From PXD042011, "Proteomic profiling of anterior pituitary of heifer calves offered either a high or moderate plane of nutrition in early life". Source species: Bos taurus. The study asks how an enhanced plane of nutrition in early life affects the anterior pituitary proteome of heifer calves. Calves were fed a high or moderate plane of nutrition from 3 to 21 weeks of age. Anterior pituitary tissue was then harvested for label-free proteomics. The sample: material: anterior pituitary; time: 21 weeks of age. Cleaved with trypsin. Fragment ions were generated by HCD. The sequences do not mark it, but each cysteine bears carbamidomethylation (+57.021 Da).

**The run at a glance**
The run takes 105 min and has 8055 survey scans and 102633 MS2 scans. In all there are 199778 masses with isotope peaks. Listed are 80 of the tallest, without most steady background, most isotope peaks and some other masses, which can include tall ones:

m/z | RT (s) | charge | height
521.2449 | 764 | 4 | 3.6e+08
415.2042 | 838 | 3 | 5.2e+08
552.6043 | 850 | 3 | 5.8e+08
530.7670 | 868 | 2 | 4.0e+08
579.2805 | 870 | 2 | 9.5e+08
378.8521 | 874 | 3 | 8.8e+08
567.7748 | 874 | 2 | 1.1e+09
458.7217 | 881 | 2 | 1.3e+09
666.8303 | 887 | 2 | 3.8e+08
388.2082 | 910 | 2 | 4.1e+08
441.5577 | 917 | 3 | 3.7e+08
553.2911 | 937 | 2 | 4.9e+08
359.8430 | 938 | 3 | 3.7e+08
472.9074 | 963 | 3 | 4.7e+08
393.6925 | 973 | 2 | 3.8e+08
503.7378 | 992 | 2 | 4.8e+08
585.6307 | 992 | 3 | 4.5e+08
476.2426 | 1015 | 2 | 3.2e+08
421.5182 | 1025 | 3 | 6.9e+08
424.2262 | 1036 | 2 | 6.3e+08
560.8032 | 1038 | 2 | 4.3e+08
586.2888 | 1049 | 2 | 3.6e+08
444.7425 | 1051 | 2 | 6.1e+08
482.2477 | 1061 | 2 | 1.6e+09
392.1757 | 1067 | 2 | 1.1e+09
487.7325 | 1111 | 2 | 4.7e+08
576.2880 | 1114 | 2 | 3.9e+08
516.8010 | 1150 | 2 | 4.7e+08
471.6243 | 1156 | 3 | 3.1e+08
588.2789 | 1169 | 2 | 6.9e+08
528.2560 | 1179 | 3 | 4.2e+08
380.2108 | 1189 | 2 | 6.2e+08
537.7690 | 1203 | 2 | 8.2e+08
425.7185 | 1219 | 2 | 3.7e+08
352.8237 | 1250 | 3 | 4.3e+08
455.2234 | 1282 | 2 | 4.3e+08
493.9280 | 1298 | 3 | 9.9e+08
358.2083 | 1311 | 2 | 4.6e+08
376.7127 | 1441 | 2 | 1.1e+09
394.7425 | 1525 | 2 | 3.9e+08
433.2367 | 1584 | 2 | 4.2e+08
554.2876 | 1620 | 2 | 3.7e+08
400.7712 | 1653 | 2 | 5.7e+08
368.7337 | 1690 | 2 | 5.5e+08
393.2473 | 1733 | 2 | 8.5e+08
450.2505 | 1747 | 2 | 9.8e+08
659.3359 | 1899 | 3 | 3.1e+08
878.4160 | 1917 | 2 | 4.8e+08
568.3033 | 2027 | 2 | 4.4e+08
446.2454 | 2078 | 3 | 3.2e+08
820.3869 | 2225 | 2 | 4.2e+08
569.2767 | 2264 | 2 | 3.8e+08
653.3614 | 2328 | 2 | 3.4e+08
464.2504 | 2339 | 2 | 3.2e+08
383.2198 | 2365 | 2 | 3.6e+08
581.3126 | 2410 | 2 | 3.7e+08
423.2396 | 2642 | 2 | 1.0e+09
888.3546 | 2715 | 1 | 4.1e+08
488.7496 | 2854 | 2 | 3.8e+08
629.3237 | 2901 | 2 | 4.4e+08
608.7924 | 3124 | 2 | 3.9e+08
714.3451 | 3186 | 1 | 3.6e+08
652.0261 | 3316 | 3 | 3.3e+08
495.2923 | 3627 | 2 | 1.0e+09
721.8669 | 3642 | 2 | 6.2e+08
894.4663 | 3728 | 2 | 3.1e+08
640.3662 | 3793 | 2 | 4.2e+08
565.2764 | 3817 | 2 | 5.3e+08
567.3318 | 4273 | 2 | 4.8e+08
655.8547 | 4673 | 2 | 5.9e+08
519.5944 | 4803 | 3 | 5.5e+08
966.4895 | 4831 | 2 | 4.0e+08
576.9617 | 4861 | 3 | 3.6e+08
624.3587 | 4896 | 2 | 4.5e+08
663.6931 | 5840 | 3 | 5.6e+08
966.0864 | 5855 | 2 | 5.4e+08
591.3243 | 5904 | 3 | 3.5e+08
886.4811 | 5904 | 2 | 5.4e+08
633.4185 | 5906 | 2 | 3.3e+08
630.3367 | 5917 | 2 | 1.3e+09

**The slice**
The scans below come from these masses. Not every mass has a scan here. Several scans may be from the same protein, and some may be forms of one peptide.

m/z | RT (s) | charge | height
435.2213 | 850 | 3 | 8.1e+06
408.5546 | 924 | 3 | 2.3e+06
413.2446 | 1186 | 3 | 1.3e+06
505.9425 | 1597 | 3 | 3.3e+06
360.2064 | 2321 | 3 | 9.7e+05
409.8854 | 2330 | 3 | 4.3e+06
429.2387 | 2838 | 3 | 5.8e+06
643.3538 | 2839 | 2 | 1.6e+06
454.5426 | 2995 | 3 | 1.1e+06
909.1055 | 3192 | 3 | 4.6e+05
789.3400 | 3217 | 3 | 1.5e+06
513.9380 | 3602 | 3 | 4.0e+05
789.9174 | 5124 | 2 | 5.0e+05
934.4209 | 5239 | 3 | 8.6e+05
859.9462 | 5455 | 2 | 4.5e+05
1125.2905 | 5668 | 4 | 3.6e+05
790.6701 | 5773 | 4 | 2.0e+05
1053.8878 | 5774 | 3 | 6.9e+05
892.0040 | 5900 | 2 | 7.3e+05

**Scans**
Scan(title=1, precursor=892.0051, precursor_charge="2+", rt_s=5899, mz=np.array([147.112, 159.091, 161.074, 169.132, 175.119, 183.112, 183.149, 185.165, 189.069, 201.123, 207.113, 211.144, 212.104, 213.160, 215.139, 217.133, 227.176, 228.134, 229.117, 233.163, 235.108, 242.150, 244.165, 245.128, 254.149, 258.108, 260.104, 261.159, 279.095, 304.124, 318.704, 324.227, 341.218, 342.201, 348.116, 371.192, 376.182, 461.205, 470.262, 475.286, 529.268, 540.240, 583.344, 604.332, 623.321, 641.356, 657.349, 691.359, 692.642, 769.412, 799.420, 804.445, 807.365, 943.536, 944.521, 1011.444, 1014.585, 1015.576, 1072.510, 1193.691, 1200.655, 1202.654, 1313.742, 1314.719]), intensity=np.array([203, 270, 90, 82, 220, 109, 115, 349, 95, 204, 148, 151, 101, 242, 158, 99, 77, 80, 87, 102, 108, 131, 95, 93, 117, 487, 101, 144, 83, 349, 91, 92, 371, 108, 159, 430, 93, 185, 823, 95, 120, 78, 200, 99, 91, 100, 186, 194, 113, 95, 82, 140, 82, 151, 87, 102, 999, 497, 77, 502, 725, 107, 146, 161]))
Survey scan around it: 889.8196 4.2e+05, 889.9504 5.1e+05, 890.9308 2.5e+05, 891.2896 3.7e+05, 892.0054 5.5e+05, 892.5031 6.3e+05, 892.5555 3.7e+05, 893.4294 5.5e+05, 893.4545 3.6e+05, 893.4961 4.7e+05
Proposed sequence: VIQEIWPILSETLNK, 99%
Source protein: Transportin-3 (TNPO3, A5D7C4)
Assigned peaks: y1 (147.112); y2 (261.159); y4 (475.286); y5 (604.332); y6 (691.359); y7 (804.445); y9 (1014.585); y10 (1200.655); y11 (1313.742); b2 (213.160); b3 (341.218); b4 (470.262); b5 (583.344); b6 (769.412); a2 (185.165); internal LS-H2O (183.112); internal PI-CO (183.149); internal LS (201.123); internal PI (211.144); internal TL (215.139); internal IL (227.176); internal LN (228.134); internal IQ (242.150); internal QE (258.108); internal PIL (324.227); internal IQE (371.192); W immonium (159.091)

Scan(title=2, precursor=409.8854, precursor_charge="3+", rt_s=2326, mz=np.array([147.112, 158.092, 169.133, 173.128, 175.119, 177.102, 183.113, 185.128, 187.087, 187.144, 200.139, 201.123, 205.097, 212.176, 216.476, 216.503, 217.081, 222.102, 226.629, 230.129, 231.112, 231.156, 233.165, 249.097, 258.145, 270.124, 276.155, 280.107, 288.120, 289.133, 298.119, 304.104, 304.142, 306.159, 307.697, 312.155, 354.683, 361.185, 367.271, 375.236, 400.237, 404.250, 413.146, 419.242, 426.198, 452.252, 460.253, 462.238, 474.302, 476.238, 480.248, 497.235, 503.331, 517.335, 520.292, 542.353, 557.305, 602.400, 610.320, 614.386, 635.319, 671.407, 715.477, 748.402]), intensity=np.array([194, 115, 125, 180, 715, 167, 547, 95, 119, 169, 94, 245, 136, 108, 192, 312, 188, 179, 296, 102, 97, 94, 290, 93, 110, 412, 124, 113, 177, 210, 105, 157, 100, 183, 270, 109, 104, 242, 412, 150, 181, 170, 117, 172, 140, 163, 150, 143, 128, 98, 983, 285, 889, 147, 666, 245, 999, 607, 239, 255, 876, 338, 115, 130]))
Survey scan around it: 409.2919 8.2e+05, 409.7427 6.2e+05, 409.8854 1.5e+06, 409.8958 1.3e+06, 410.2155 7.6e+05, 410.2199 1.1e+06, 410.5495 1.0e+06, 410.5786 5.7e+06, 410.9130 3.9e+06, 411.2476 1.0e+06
Proposed sequence: RWHIDTIMR, 99%
Source protein: AP-1 complex subunit gamma (AP1G1, A0AAA9TSD9)
Assigned peaks: y1 (175.119); y2 (306.159); y3 (419.242); y4 (520.292); y5 (635.319); y6 (748.402); b3 (480.248); b5++ (354.683); y1-NH3 (158.092); y2-NH3 (289.133); b3-H2O (462.238); a3 (452.252)

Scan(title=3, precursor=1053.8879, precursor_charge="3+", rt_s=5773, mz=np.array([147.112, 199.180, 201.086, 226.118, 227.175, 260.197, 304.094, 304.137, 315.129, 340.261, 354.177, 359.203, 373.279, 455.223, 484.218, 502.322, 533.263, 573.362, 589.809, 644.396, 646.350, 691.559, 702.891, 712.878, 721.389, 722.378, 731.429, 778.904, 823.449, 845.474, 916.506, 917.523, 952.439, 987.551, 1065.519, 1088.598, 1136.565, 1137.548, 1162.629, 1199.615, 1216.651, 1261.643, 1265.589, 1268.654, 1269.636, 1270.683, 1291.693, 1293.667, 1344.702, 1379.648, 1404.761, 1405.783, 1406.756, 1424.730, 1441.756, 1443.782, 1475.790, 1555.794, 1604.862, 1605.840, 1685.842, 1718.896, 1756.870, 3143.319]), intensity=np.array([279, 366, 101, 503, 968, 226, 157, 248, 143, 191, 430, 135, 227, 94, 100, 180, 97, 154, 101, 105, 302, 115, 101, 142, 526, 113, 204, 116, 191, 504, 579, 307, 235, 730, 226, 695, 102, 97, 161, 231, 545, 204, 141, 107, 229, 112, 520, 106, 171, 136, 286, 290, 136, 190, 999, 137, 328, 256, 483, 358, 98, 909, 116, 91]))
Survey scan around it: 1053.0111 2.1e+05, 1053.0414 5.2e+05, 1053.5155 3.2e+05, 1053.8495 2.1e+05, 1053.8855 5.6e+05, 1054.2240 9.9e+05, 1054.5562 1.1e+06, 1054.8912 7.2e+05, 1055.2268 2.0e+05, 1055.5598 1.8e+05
Proposed sequence: LLIPDRDPLEEIAENPQQTAANSAAELLK, 99%
Source protein: Tensin 3 (TNS3, A0A3Q1MGZ2)
Assigned peaks: y1 (147.112); y2 (260.197); y3 (373.279); y4 (502.322); y5 (573.362); y6 (644.396); y7 (731.429); y8 (845.474); y9 (916.506); y10 (987.551); y11 (1088.598); y12 (1216.651); y13 (1344.702); y14 (1441.756); y14++ (721.389); y15 (1555.794); b2 (227.175); b3 (340.261); b10 (1162.629); b11 (1291.693); b11++ (646.350); b12 (1404.761); b12++ (702.891); b13 (1475.790); b14 (1604.862); b15 (1718.896); y12-NH3 (1199.615); y14-NH3 (1424.730); y14-NH3++ (712.878); a2 (199.180); internal AE (201.086); internal PQ (226.118); internal AEN (315.129); internal PQQ (354.177); internal PQQT (455.223); internal PDRD (484.218)

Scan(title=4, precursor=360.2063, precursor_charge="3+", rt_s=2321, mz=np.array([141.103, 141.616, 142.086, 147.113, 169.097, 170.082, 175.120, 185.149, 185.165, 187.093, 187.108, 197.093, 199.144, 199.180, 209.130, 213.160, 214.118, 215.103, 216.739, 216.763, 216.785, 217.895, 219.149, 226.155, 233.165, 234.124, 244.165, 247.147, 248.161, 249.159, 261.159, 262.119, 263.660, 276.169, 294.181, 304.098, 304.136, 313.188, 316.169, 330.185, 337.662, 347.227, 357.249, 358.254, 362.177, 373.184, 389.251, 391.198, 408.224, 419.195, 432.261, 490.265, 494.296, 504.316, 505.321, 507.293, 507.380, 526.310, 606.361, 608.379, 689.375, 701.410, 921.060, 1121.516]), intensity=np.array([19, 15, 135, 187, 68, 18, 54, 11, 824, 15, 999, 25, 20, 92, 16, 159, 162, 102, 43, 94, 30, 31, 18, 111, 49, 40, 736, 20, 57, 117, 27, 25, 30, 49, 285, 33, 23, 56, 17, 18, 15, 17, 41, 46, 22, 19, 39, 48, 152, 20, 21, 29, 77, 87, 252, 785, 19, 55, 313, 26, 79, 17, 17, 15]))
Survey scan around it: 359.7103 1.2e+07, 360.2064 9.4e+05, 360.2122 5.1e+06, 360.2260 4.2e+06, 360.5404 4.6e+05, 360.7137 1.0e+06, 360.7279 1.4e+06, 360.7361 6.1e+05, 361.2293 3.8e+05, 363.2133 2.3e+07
Proposed sequence: LYIYHITR, 90%
Source protein: Family with sequence similarity 91 member A1 (FAM91A1, A0AAA9TVP9)
Assigned peaks: y1 (175.120); y2 (276.169); y3 (389.251); y4 (526.310); y4++ (263.660); y5 (689.375); a2 (249.159)

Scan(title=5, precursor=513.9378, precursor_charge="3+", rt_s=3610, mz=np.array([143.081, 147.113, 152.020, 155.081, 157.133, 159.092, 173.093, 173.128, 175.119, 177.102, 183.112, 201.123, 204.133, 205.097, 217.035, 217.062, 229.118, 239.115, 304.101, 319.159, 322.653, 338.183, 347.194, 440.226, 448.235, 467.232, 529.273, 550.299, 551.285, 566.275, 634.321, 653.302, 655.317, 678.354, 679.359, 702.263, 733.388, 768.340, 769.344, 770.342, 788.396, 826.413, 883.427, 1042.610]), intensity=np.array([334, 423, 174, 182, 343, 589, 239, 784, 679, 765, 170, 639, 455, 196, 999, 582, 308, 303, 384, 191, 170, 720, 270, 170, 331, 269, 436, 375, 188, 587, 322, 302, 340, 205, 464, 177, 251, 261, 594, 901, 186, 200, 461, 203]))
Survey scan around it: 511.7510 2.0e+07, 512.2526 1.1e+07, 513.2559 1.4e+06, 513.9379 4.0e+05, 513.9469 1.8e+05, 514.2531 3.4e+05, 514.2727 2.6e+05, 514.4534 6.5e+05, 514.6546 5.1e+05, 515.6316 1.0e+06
Proposed sequence: THVPMLQVWTAEK, 99%
Source protein: Nuclear cap binding protein subunit 1 (NCBP1, A0AAA9RYB6)
Assigned peaks: y1 (147.113); y3 (347.194); y4 (448.235); y5 (634.321); y6 (733.388); b2 (239.115); b3 (338.183); b5 (566.275); b6 (679.359); W immonium (159.092)

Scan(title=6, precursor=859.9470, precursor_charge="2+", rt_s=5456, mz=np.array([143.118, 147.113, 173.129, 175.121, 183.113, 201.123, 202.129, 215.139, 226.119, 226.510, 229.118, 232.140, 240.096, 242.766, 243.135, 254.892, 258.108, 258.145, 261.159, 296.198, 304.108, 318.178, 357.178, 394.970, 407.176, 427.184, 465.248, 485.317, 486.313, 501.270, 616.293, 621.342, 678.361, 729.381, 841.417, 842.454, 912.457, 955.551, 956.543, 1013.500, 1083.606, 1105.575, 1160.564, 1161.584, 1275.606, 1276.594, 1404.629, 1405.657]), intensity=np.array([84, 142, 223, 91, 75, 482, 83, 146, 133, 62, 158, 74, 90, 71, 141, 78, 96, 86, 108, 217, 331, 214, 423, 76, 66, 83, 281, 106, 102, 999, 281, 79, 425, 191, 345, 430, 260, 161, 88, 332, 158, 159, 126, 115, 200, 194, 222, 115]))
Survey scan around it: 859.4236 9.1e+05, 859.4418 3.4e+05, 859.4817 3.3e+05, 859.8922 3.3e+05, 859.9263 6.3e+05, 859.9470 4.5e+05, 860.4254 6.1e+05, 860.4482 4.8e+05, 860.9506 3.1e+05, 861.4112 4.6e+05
Proposed sequence: VEQMFQILLDPQEK with an M+1 precursor, 99%
Source protein: Protein unc-45 homolog A (UNC45A, A0AAA9T3T4)
Assigned peaks: y1 (147.113); y4 (501.270); y5 (616.293); y6 (729.381); y7 (842.454); y8 (955.551); y9 (1083.606); b2 (229.118); b3 (357.178); y2-H2O (258.145); a2 (201.123); internal QMF (407.176); a2 iso1 (202.129)

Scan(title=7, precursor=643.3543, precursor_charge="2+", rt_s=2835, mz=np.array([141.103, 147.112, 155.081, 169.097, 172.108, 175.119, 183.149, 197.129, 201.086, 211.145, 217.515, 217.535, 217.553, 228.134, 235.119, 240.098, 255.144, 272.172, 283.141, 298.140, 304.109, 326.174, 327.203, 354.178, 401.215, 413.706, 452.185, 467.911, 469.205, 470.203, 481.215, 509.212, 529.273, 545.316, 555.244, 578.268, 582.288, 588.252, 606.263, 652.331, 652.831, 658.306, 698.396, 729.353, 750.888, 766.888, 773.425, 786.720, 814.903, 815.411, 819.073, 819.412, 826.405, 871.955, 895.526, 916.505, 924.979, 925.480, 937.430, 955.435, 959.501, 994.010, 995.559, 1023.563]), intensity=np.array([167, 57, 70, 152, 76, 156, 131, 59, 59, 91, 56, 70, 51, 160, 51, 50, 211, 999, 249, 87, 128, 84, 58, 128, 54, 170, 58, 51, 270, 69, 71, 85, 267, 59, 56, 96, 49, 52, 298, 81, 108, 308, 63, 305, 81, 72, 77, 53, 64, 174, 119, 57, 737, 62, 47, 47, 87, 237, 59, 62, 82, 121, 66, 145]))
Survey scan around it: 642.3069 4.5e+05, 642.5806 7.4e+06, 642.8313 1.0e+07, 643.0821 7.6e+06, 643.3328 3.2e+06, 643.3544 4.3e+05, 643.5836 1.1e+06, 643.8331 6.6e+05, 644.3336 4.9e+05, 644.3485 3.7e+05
Proposed sequence: LNVWDIGGQRK, 90%
Source protein: ADP-ribosylation factor-like protein 3 (ARL3, Q2TBW6)
Assigned peaks: y1 (147.112); y5 (545.316); y7 (773.425); y8 (959.501); b2 (228.134); b3 (327.203)
Further peaks fit a co-eluting peptide: IPGQADHPSFRPLPVEPAEQEPR/4 at m/z 642.58, with y1 (175.119); b2 (211.145); y2 (272.172); y3 (401.215); y4 (529.273); b6 (582.288); y6 (729.353); y7 (826.405)

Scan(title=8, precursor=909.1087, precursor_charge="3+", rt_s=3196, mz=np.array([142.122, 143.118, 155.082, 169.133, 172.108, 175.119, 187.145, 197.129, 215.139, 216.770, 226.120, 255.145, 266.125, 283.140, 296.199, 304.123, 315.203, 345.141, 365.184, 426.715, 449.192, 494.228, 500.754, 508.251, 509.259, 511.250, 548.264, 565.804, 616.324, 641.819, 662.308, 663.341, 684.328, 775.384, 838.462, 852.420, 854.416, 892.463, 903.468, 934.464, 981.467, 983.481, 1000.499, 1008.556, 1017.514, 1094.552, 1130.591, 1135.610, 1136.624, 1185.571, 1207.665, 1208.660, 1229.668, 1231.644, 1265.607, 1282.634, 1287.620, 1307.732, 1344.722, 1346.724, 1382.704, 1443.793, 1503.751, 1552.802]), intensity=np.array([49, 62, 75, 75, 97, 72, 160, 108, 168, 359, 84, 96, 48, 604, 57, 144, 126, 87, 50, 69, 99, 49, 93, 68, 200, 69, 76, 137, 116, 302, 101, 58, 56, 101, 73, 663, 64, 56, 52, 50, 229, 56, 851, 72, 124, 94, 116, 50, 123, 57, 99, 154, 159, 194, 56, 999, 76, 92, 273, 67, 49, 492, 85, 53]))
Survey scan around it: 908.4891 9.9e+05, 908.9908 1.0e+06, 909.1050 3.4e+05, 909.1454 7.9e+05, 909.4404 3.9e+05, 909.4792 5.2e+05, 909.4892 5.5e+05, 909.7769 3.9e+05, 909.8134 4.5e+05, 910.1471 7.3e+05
Proposed sequence: LGAGGPDDRYSVVSEQLEPAATSSYR, 90%
Source protein: Plakophilin-3 (PKP3, Q08DQ0)
Assigned peaks: y1 (175.119); y6 (684.328); y8 (852.420); y8++ (426.715); y9 (981.467); y10 (1094.552); y21++ (1185.571); b13 (1287.620); y4-H2O (494.228); a2 (143.118)

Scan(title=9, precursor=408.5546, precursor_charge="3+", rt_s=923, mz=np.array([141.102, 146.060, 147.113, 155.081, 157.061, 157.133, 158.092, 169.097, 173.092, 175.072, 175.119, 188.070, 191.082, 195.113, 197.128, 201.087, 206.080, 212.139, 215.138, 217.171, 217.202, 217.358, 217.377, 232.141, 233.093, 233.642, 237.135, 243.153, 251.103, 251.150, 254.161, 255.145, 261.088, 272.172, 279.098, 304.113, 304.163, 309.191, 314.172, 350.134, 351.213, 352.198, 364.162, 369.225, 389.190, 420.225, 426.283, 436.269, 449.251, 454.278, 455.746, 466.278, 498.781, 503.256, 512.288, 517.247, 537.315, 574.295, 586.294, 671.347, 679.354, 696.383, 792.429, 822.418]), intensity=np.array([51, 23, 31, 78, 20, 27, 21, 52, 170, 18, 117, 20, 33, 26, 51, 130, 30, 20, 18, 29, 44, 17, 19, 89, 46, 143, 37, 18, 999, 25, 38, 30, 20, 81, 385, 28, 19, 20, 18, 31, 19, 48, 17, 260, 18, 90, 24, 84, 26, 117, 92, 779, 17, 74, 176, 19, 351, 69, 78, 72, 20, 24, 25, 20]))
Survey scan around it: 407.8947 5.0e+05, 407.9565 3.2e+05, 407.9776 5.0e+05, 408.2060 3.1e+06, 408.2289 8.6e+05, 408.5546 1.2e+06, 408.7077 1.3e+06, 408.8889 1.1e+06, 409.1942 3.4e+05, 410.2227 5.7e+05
Proposed sequence: AELAPRPGAEGR, 99%
Source protein: Translation initiation factor eIF2B subunit delta (EIF2B4, Q3T058)
Assigned peaks: y1 (175.119); y2 (232.141); y6 (586.294); y8++ (420.225); y9++ (455.746); y10++ (512.288); b2 (201.087); b3 (314.172); b8 (792.429); y1-NH3 (158.092); y8-NH3 (822.418); a2 (173.092)
Further peaks fit a co-eluting peptide: RPLSPPAGSSPR/3 at m/z 407.89, with b2 (254.161); y2 (272.172); b4 (454.278); y5 (503.256); y6 (574.295); y7 (671.347)

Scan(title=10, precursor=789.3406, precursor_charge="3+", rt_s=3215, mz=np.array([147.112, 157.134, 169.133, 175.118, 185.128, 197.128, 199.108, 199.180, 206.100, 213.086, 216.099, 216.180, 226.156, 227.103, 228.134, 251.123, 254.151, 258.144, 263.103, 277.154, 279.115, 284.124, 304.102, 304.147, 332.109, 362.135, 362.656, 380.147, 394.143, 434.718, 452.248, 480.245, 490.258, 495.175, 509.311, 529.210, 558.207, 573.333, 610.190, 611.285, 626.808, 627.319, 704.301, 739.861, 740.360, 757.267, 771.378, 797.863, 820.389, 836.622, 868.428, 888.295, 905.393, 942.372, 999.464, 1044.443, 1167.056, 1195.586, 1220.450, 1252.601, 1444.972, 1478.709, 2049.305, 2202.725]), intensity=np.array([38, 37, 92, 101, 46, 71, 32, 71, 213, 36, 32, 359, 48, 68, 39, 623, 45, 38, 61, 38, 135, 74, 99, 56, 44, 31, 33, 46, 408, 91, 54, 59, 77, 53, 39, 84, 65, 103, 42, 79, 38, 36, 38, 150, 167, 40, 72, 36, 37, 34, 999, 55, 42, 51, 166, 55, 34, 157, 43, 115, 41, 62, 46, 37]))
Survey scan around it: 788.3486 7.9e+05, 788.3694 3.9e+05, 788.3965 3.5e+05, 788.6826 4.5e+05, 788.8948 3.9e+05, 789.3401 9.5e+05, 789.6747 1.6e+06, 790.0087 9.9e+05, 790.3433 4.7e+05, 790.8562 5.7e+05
Proposed sequence: MFDYTDDPEGPVMPGSHSVER, 99%
Source protein: Nuclear cap binding protein subunit 1 (NCBP1, A0AAA9RYB6)
Assigned peaks: y1 (175.118); y4 (490.258); y5 (627.319); y7 (771.378); y8 (868.428); y8++ (434.718); y9 (999.464); y11 (1195.586); y12 (1252.601); y12++ (626.808); y14 (1478.709); y14++ (739.861); y17++ (905.393); y19++ (1044.443); b2 (279.115); b3 (394.143); b7 (888.295); a2 (251.123); internal PV-CO (169.133); internal PV (197.128); internal PE-CO (199.108); internal DP (213.086); internal PE (227.103); internal GPV (254.151); internal FD (263.103); internal PEG (284.124); internal TDD (332.109); internal DYT-H2O (362.135); internal DYT (380.147); internal PEGPV (480.245); internal PEGPVM (611.285); y14++ iso1 (740.360)

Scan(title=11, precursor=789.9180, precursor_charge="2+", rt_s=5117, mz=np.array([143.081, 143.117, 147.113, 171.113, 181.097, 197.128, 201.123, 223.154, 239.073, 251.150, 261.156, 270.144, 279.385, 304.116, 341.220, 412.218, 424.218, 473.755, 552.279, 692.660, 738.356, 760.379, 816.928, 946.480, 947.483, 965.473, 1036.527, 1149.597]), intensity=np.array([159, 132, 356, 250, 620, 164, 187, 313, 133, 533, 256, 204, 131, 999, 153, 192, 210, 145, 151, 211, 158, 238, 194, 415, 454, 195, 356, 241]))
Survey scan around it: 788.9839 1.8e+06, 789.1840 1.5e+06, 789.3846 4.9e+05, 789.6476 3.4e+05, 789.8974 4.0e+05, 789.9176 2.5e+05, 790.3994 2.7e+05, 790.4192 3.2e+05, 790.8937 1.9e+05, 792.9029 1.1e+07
Proposed sequence: AASSLLANLWQYNK, 99%
Source protein: Plakophilin-3 (PKP3, Q08DQ0)
Assigned peaks: y1 (147.113); y2 (261.156); y3 (424.218); y4 (552.279); y5 (738.356); y7 (965.473); y8 (1036.527); y9 (1149.597); b2 (143.081); b5-H2O (412.218)

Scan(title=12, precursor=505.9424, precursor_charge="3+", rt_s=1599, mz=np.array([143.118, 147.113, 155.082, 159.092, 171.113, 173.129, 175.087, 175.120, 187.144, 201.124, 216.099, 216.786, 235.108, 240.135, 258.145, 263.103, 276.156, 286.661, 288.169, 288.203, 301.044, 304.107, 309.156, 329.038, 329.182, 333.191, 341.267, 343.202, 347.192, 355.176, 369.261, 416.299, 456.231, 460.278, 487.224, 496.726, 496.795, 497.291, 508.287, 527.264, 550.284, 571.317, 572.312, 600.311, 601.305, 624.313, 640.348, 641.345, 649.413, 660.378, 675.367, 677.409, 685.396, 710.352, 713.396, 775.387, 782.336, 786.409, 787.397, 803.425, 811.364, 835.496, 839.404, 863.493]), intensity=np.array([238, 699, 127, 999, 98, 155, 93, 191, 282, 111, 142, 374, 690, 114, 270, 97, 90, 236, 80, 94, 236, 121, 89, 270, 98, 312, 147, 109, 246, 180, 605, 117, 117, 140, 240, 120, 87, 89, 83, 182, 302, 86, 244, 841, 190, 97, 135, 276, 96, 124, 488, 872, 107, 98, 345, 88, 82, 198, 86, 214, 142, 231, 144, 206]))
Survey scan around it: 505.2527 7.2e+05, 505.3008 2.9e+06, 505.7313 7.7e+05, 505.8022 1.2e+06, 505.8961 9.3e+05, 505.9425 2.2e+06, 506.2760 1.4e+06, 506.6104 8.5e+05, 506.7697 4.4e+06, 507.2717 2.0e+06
Proposed sequence: SNRELLQSQLAEK, 99%
Source protein: General vesicular transport factor p115 (USO1, P41541)
Assigned peaks: y1 (147.113); y2 (276.156); y3 (347.192); y4 (460.278); y6 (675.367); y7 (803.425); b4 (487.224); b5 (600.311); b6 (713.396); y2-H2O (258.145); y3-H2O (329.182); y5-NH3 (571.317); y7-NH3 (786.409); b4-H2O++ (235.108); b8-NH3++ (456.231); a5 (572.312); a6 (685.396)
Further peaks fit a co-eluting peptide: RVLPPNWK/2 at m/z 505.30, with y2 (333.191); b3 (369.261); y5 (641.345); b6 (677.409); b7 (863.493)

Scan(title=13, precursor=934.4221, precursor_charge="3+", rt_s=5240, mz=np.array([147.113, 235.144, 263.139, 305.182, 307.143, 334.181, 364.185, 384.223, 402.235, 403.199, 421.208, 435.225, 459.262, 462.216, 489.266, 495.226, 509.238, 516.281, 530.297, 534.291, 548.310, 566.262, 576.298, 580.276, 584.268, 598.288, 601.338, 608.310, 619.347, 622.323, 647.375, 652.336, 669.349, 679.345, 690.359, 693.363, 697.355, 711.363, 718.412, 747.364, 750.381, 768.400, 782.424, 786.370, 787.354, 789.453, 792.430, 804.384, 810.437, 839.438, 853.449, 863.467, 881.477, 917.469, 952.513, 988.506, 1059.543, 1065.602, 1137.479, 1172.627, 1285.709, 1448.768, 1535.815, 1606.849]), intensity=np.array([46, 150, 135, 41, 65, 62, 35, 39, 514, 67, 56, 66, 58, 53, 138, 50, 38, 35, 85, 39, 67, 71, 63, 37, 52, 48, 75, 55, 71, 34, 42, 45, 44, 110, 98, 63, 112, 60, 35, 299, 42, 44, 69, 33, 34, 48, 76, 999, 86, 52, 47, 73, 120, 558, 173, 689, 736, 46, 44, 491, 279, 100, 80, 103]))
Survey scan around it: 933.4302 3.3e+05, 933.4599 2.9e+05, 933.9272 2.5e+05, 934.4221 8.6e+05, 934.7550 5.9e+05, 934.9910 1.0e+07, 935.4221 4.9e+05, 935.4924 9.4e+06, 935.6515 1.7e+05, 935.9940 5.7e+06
Proposed sequence: FWQIQSCSALTGEGVQDGMNWVCK, 60%
Source protein: ADP-ribosylation factor-like protein 3 (ARL3, Q2TBW6), if the peptide is right
Assigned peaks: y1 (147.113); y2 (307.143); y9 (1137.479); b3 (462.216)

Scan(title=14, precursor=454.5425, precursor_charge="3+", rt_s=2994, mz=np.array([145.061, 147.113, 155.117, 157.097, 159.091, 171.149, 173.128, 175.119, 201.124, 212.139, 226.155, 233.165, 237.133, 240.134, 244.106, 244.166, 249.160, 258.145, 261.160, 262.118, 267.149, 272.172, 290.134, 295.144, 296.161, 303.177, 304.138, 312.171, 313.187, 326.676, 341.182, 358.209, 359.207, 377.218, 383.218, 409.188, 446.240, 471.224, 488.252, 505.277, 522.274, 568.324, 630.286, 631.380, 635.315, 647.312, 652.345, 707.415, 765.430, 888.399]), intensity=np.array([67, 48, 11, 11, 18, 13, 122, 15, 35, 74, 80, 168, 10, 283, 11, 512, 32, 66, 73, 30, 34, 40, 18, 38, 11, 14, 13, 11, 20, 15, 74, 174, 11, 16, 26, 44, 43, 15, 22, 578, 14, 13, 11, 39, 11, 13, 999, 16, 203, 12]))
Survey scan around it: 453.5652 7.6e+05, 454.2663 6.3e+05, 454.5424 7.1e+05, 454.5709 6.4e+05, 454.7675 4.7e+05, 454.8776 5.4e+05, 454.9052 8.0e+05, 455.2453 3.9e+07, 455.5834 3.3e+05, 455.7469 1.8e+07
Proposed sequence: MWGVAEFHCPK, 90%
Source protein: Shiftless antiviral inhibitor of ribosomal frameshifting protein homolog (SHFL, Q32L09)
Assigned peaks: y1 (147.113); y2 (244.166); y6++ (409.188); y7 (888.399); y2-H2O (226.155); a2 (290.134); W immonium (159.091)
Further peaks fit a co-eluting peptide: GSLFFNPK/2 at m/z 455.25, with b2 (145.061); b3 (258.145); y3 (358.209); y4 (505.277); y5 (652.345); y6 (765.430)

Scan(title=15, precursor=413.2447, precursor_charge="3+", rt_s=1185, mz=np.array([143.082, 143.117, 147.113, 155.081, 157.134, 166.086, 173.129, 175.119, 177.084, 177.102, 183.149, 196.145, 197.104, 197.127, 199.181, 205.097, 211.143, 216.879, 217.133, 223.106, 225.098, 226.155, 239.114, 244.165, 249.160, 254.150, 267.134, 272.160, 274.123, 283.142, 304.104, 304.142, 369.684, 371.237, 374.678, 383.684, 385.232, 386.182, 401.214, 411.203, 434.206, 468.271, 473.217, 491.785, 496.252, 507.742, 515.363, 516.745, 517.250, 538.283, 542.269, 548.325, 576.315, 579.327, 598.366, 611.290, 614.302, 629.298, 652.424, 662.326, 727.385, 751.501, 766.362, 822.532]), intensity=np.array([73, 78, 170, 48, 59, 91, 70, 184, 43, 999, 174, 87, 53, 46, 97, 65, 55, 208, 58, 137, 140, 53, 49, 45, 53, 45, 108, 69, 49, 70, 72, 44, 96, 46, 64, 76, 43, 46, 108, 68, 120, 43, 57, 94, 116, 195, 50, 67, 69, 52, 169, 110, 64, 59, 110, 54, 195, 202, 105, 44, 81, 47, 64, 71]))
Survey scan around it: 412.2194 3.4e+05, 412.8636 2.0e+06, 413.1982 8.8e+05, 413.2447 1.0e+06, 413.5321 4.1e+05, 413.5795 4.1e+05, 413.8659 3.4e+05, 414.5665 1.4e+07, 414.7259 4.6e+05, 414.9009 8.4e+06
Proposed sequence: AALCAVHVIRK, 90%
Source protein: AP-1 complex subunit gamma (AP1G1, A0AAA9TSD9)
Assigned peaks: y1 (147.113); y4 (515.363); y5 (652.424); y6 (751.501); y7 (822.532); y8++ (491.785); y9++ (548.325); b2 (143.082)

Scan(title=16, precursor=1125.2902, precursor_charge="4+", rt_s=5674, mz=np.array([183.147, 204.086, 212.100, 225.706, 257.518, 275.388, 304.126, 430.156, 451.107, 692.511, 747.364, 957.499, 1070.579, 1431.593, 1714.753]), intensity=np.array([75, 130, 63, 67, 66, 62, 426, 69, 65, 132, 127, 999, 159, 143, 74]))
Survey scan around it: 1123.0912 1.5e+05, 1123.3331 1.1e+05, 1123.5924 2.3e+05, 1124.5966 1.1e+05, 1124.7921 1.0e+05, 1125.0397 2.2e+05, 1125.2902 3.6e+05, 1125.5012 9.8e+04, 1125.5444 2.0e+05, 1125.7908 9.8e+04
Proposed sequence: DGQELSNDLDTQDPPEDMKQDRDIQAVATSLLPLTEDNLR with an M+2 precursor, 60%
Source protein: Shiftless antiviral inhibitor of ribosomal frameshifting protein homolog (SHFL, Q32L09), if the peptide is right
Assigned peaks: y6 (747.364); y8 (957.499); y9 (1070.579); b4 (430.156); b13 (1431.593)

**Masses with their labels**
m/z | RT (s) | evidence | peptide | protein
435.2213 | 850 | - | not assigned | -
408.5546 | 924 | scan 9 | AELAPRPGAEGR | EIF2B4
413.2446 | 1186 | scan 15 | AALCAVHVIRK | AP1G1
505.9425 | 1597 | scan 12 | SNRELLQSQLAEK | USO1
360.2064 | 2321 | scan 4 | LYIYHITR | FAM91A1
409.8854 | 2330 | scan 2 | RWHIDTIMR | AP1G1
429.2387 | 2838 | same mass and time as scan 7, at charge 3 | LNVWDIGGQRK | ARL3
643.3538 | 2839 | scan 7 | LNVWDIGGQRK | ARL3
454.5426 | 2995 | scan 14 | MWGVAEFHCPK | SHFL
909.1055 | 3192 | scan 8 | LGAGGPDDRYSVVSEQLEPAATSSYR | PKP3
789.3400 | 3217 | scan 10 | MFDYTDDPEGPVMPGSHSVER | NCBP1
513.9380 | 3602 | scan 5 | THVPMLQVWTAEK | NCBP1
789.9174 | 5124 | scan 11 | AASSLLANLWQYNK | PKP3
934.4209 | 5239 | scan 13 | FWQIQSCSALTGEGVQDGMNWVCK (uncertain) | ARL3, if the peptide is right
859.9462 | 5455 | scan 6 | VEQMFQILLDPQEK with an M+1 precursor | UNC45A
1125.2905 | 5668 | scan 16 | DGQELSNDLDTQDPPEDMKQDRDIQAVATSLLPLTEDNLR with an M+2 precursor (uncertain) | SHFL, if the peptide is right
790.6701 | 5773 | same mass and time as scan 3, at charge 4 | LLIPDRDPLEEIAENPQQTAANSAAELLK | TNS3
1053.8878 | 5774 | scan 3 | LLIPDRDPLEEIAENPQQTAANSAAELLK | TNS3
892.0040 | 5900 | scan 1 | VIQEIWPILSETLNK | TNPO3

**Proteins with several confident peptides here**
- Scans 2 and 15: 2 peptides of AP-1 complex subunit gamma (AP1G1, A0AAA9TSD9). These scans cover residues 187-197 and 446-454 of its 852 residues.
- Scans 5 and 10: 2 peptides of Nuclear cap binding protein subunit 1 (NCBP1, A0AAA9RYB6). These scans cover residues 213-225 and 295-315 of its 794 residues.
- Scans 8 and 11: 2 peptides of Plakophilin-3 (PKP3, Q08DQ0). These scans cover residues 185-210 and 762-775 of its 793 residues.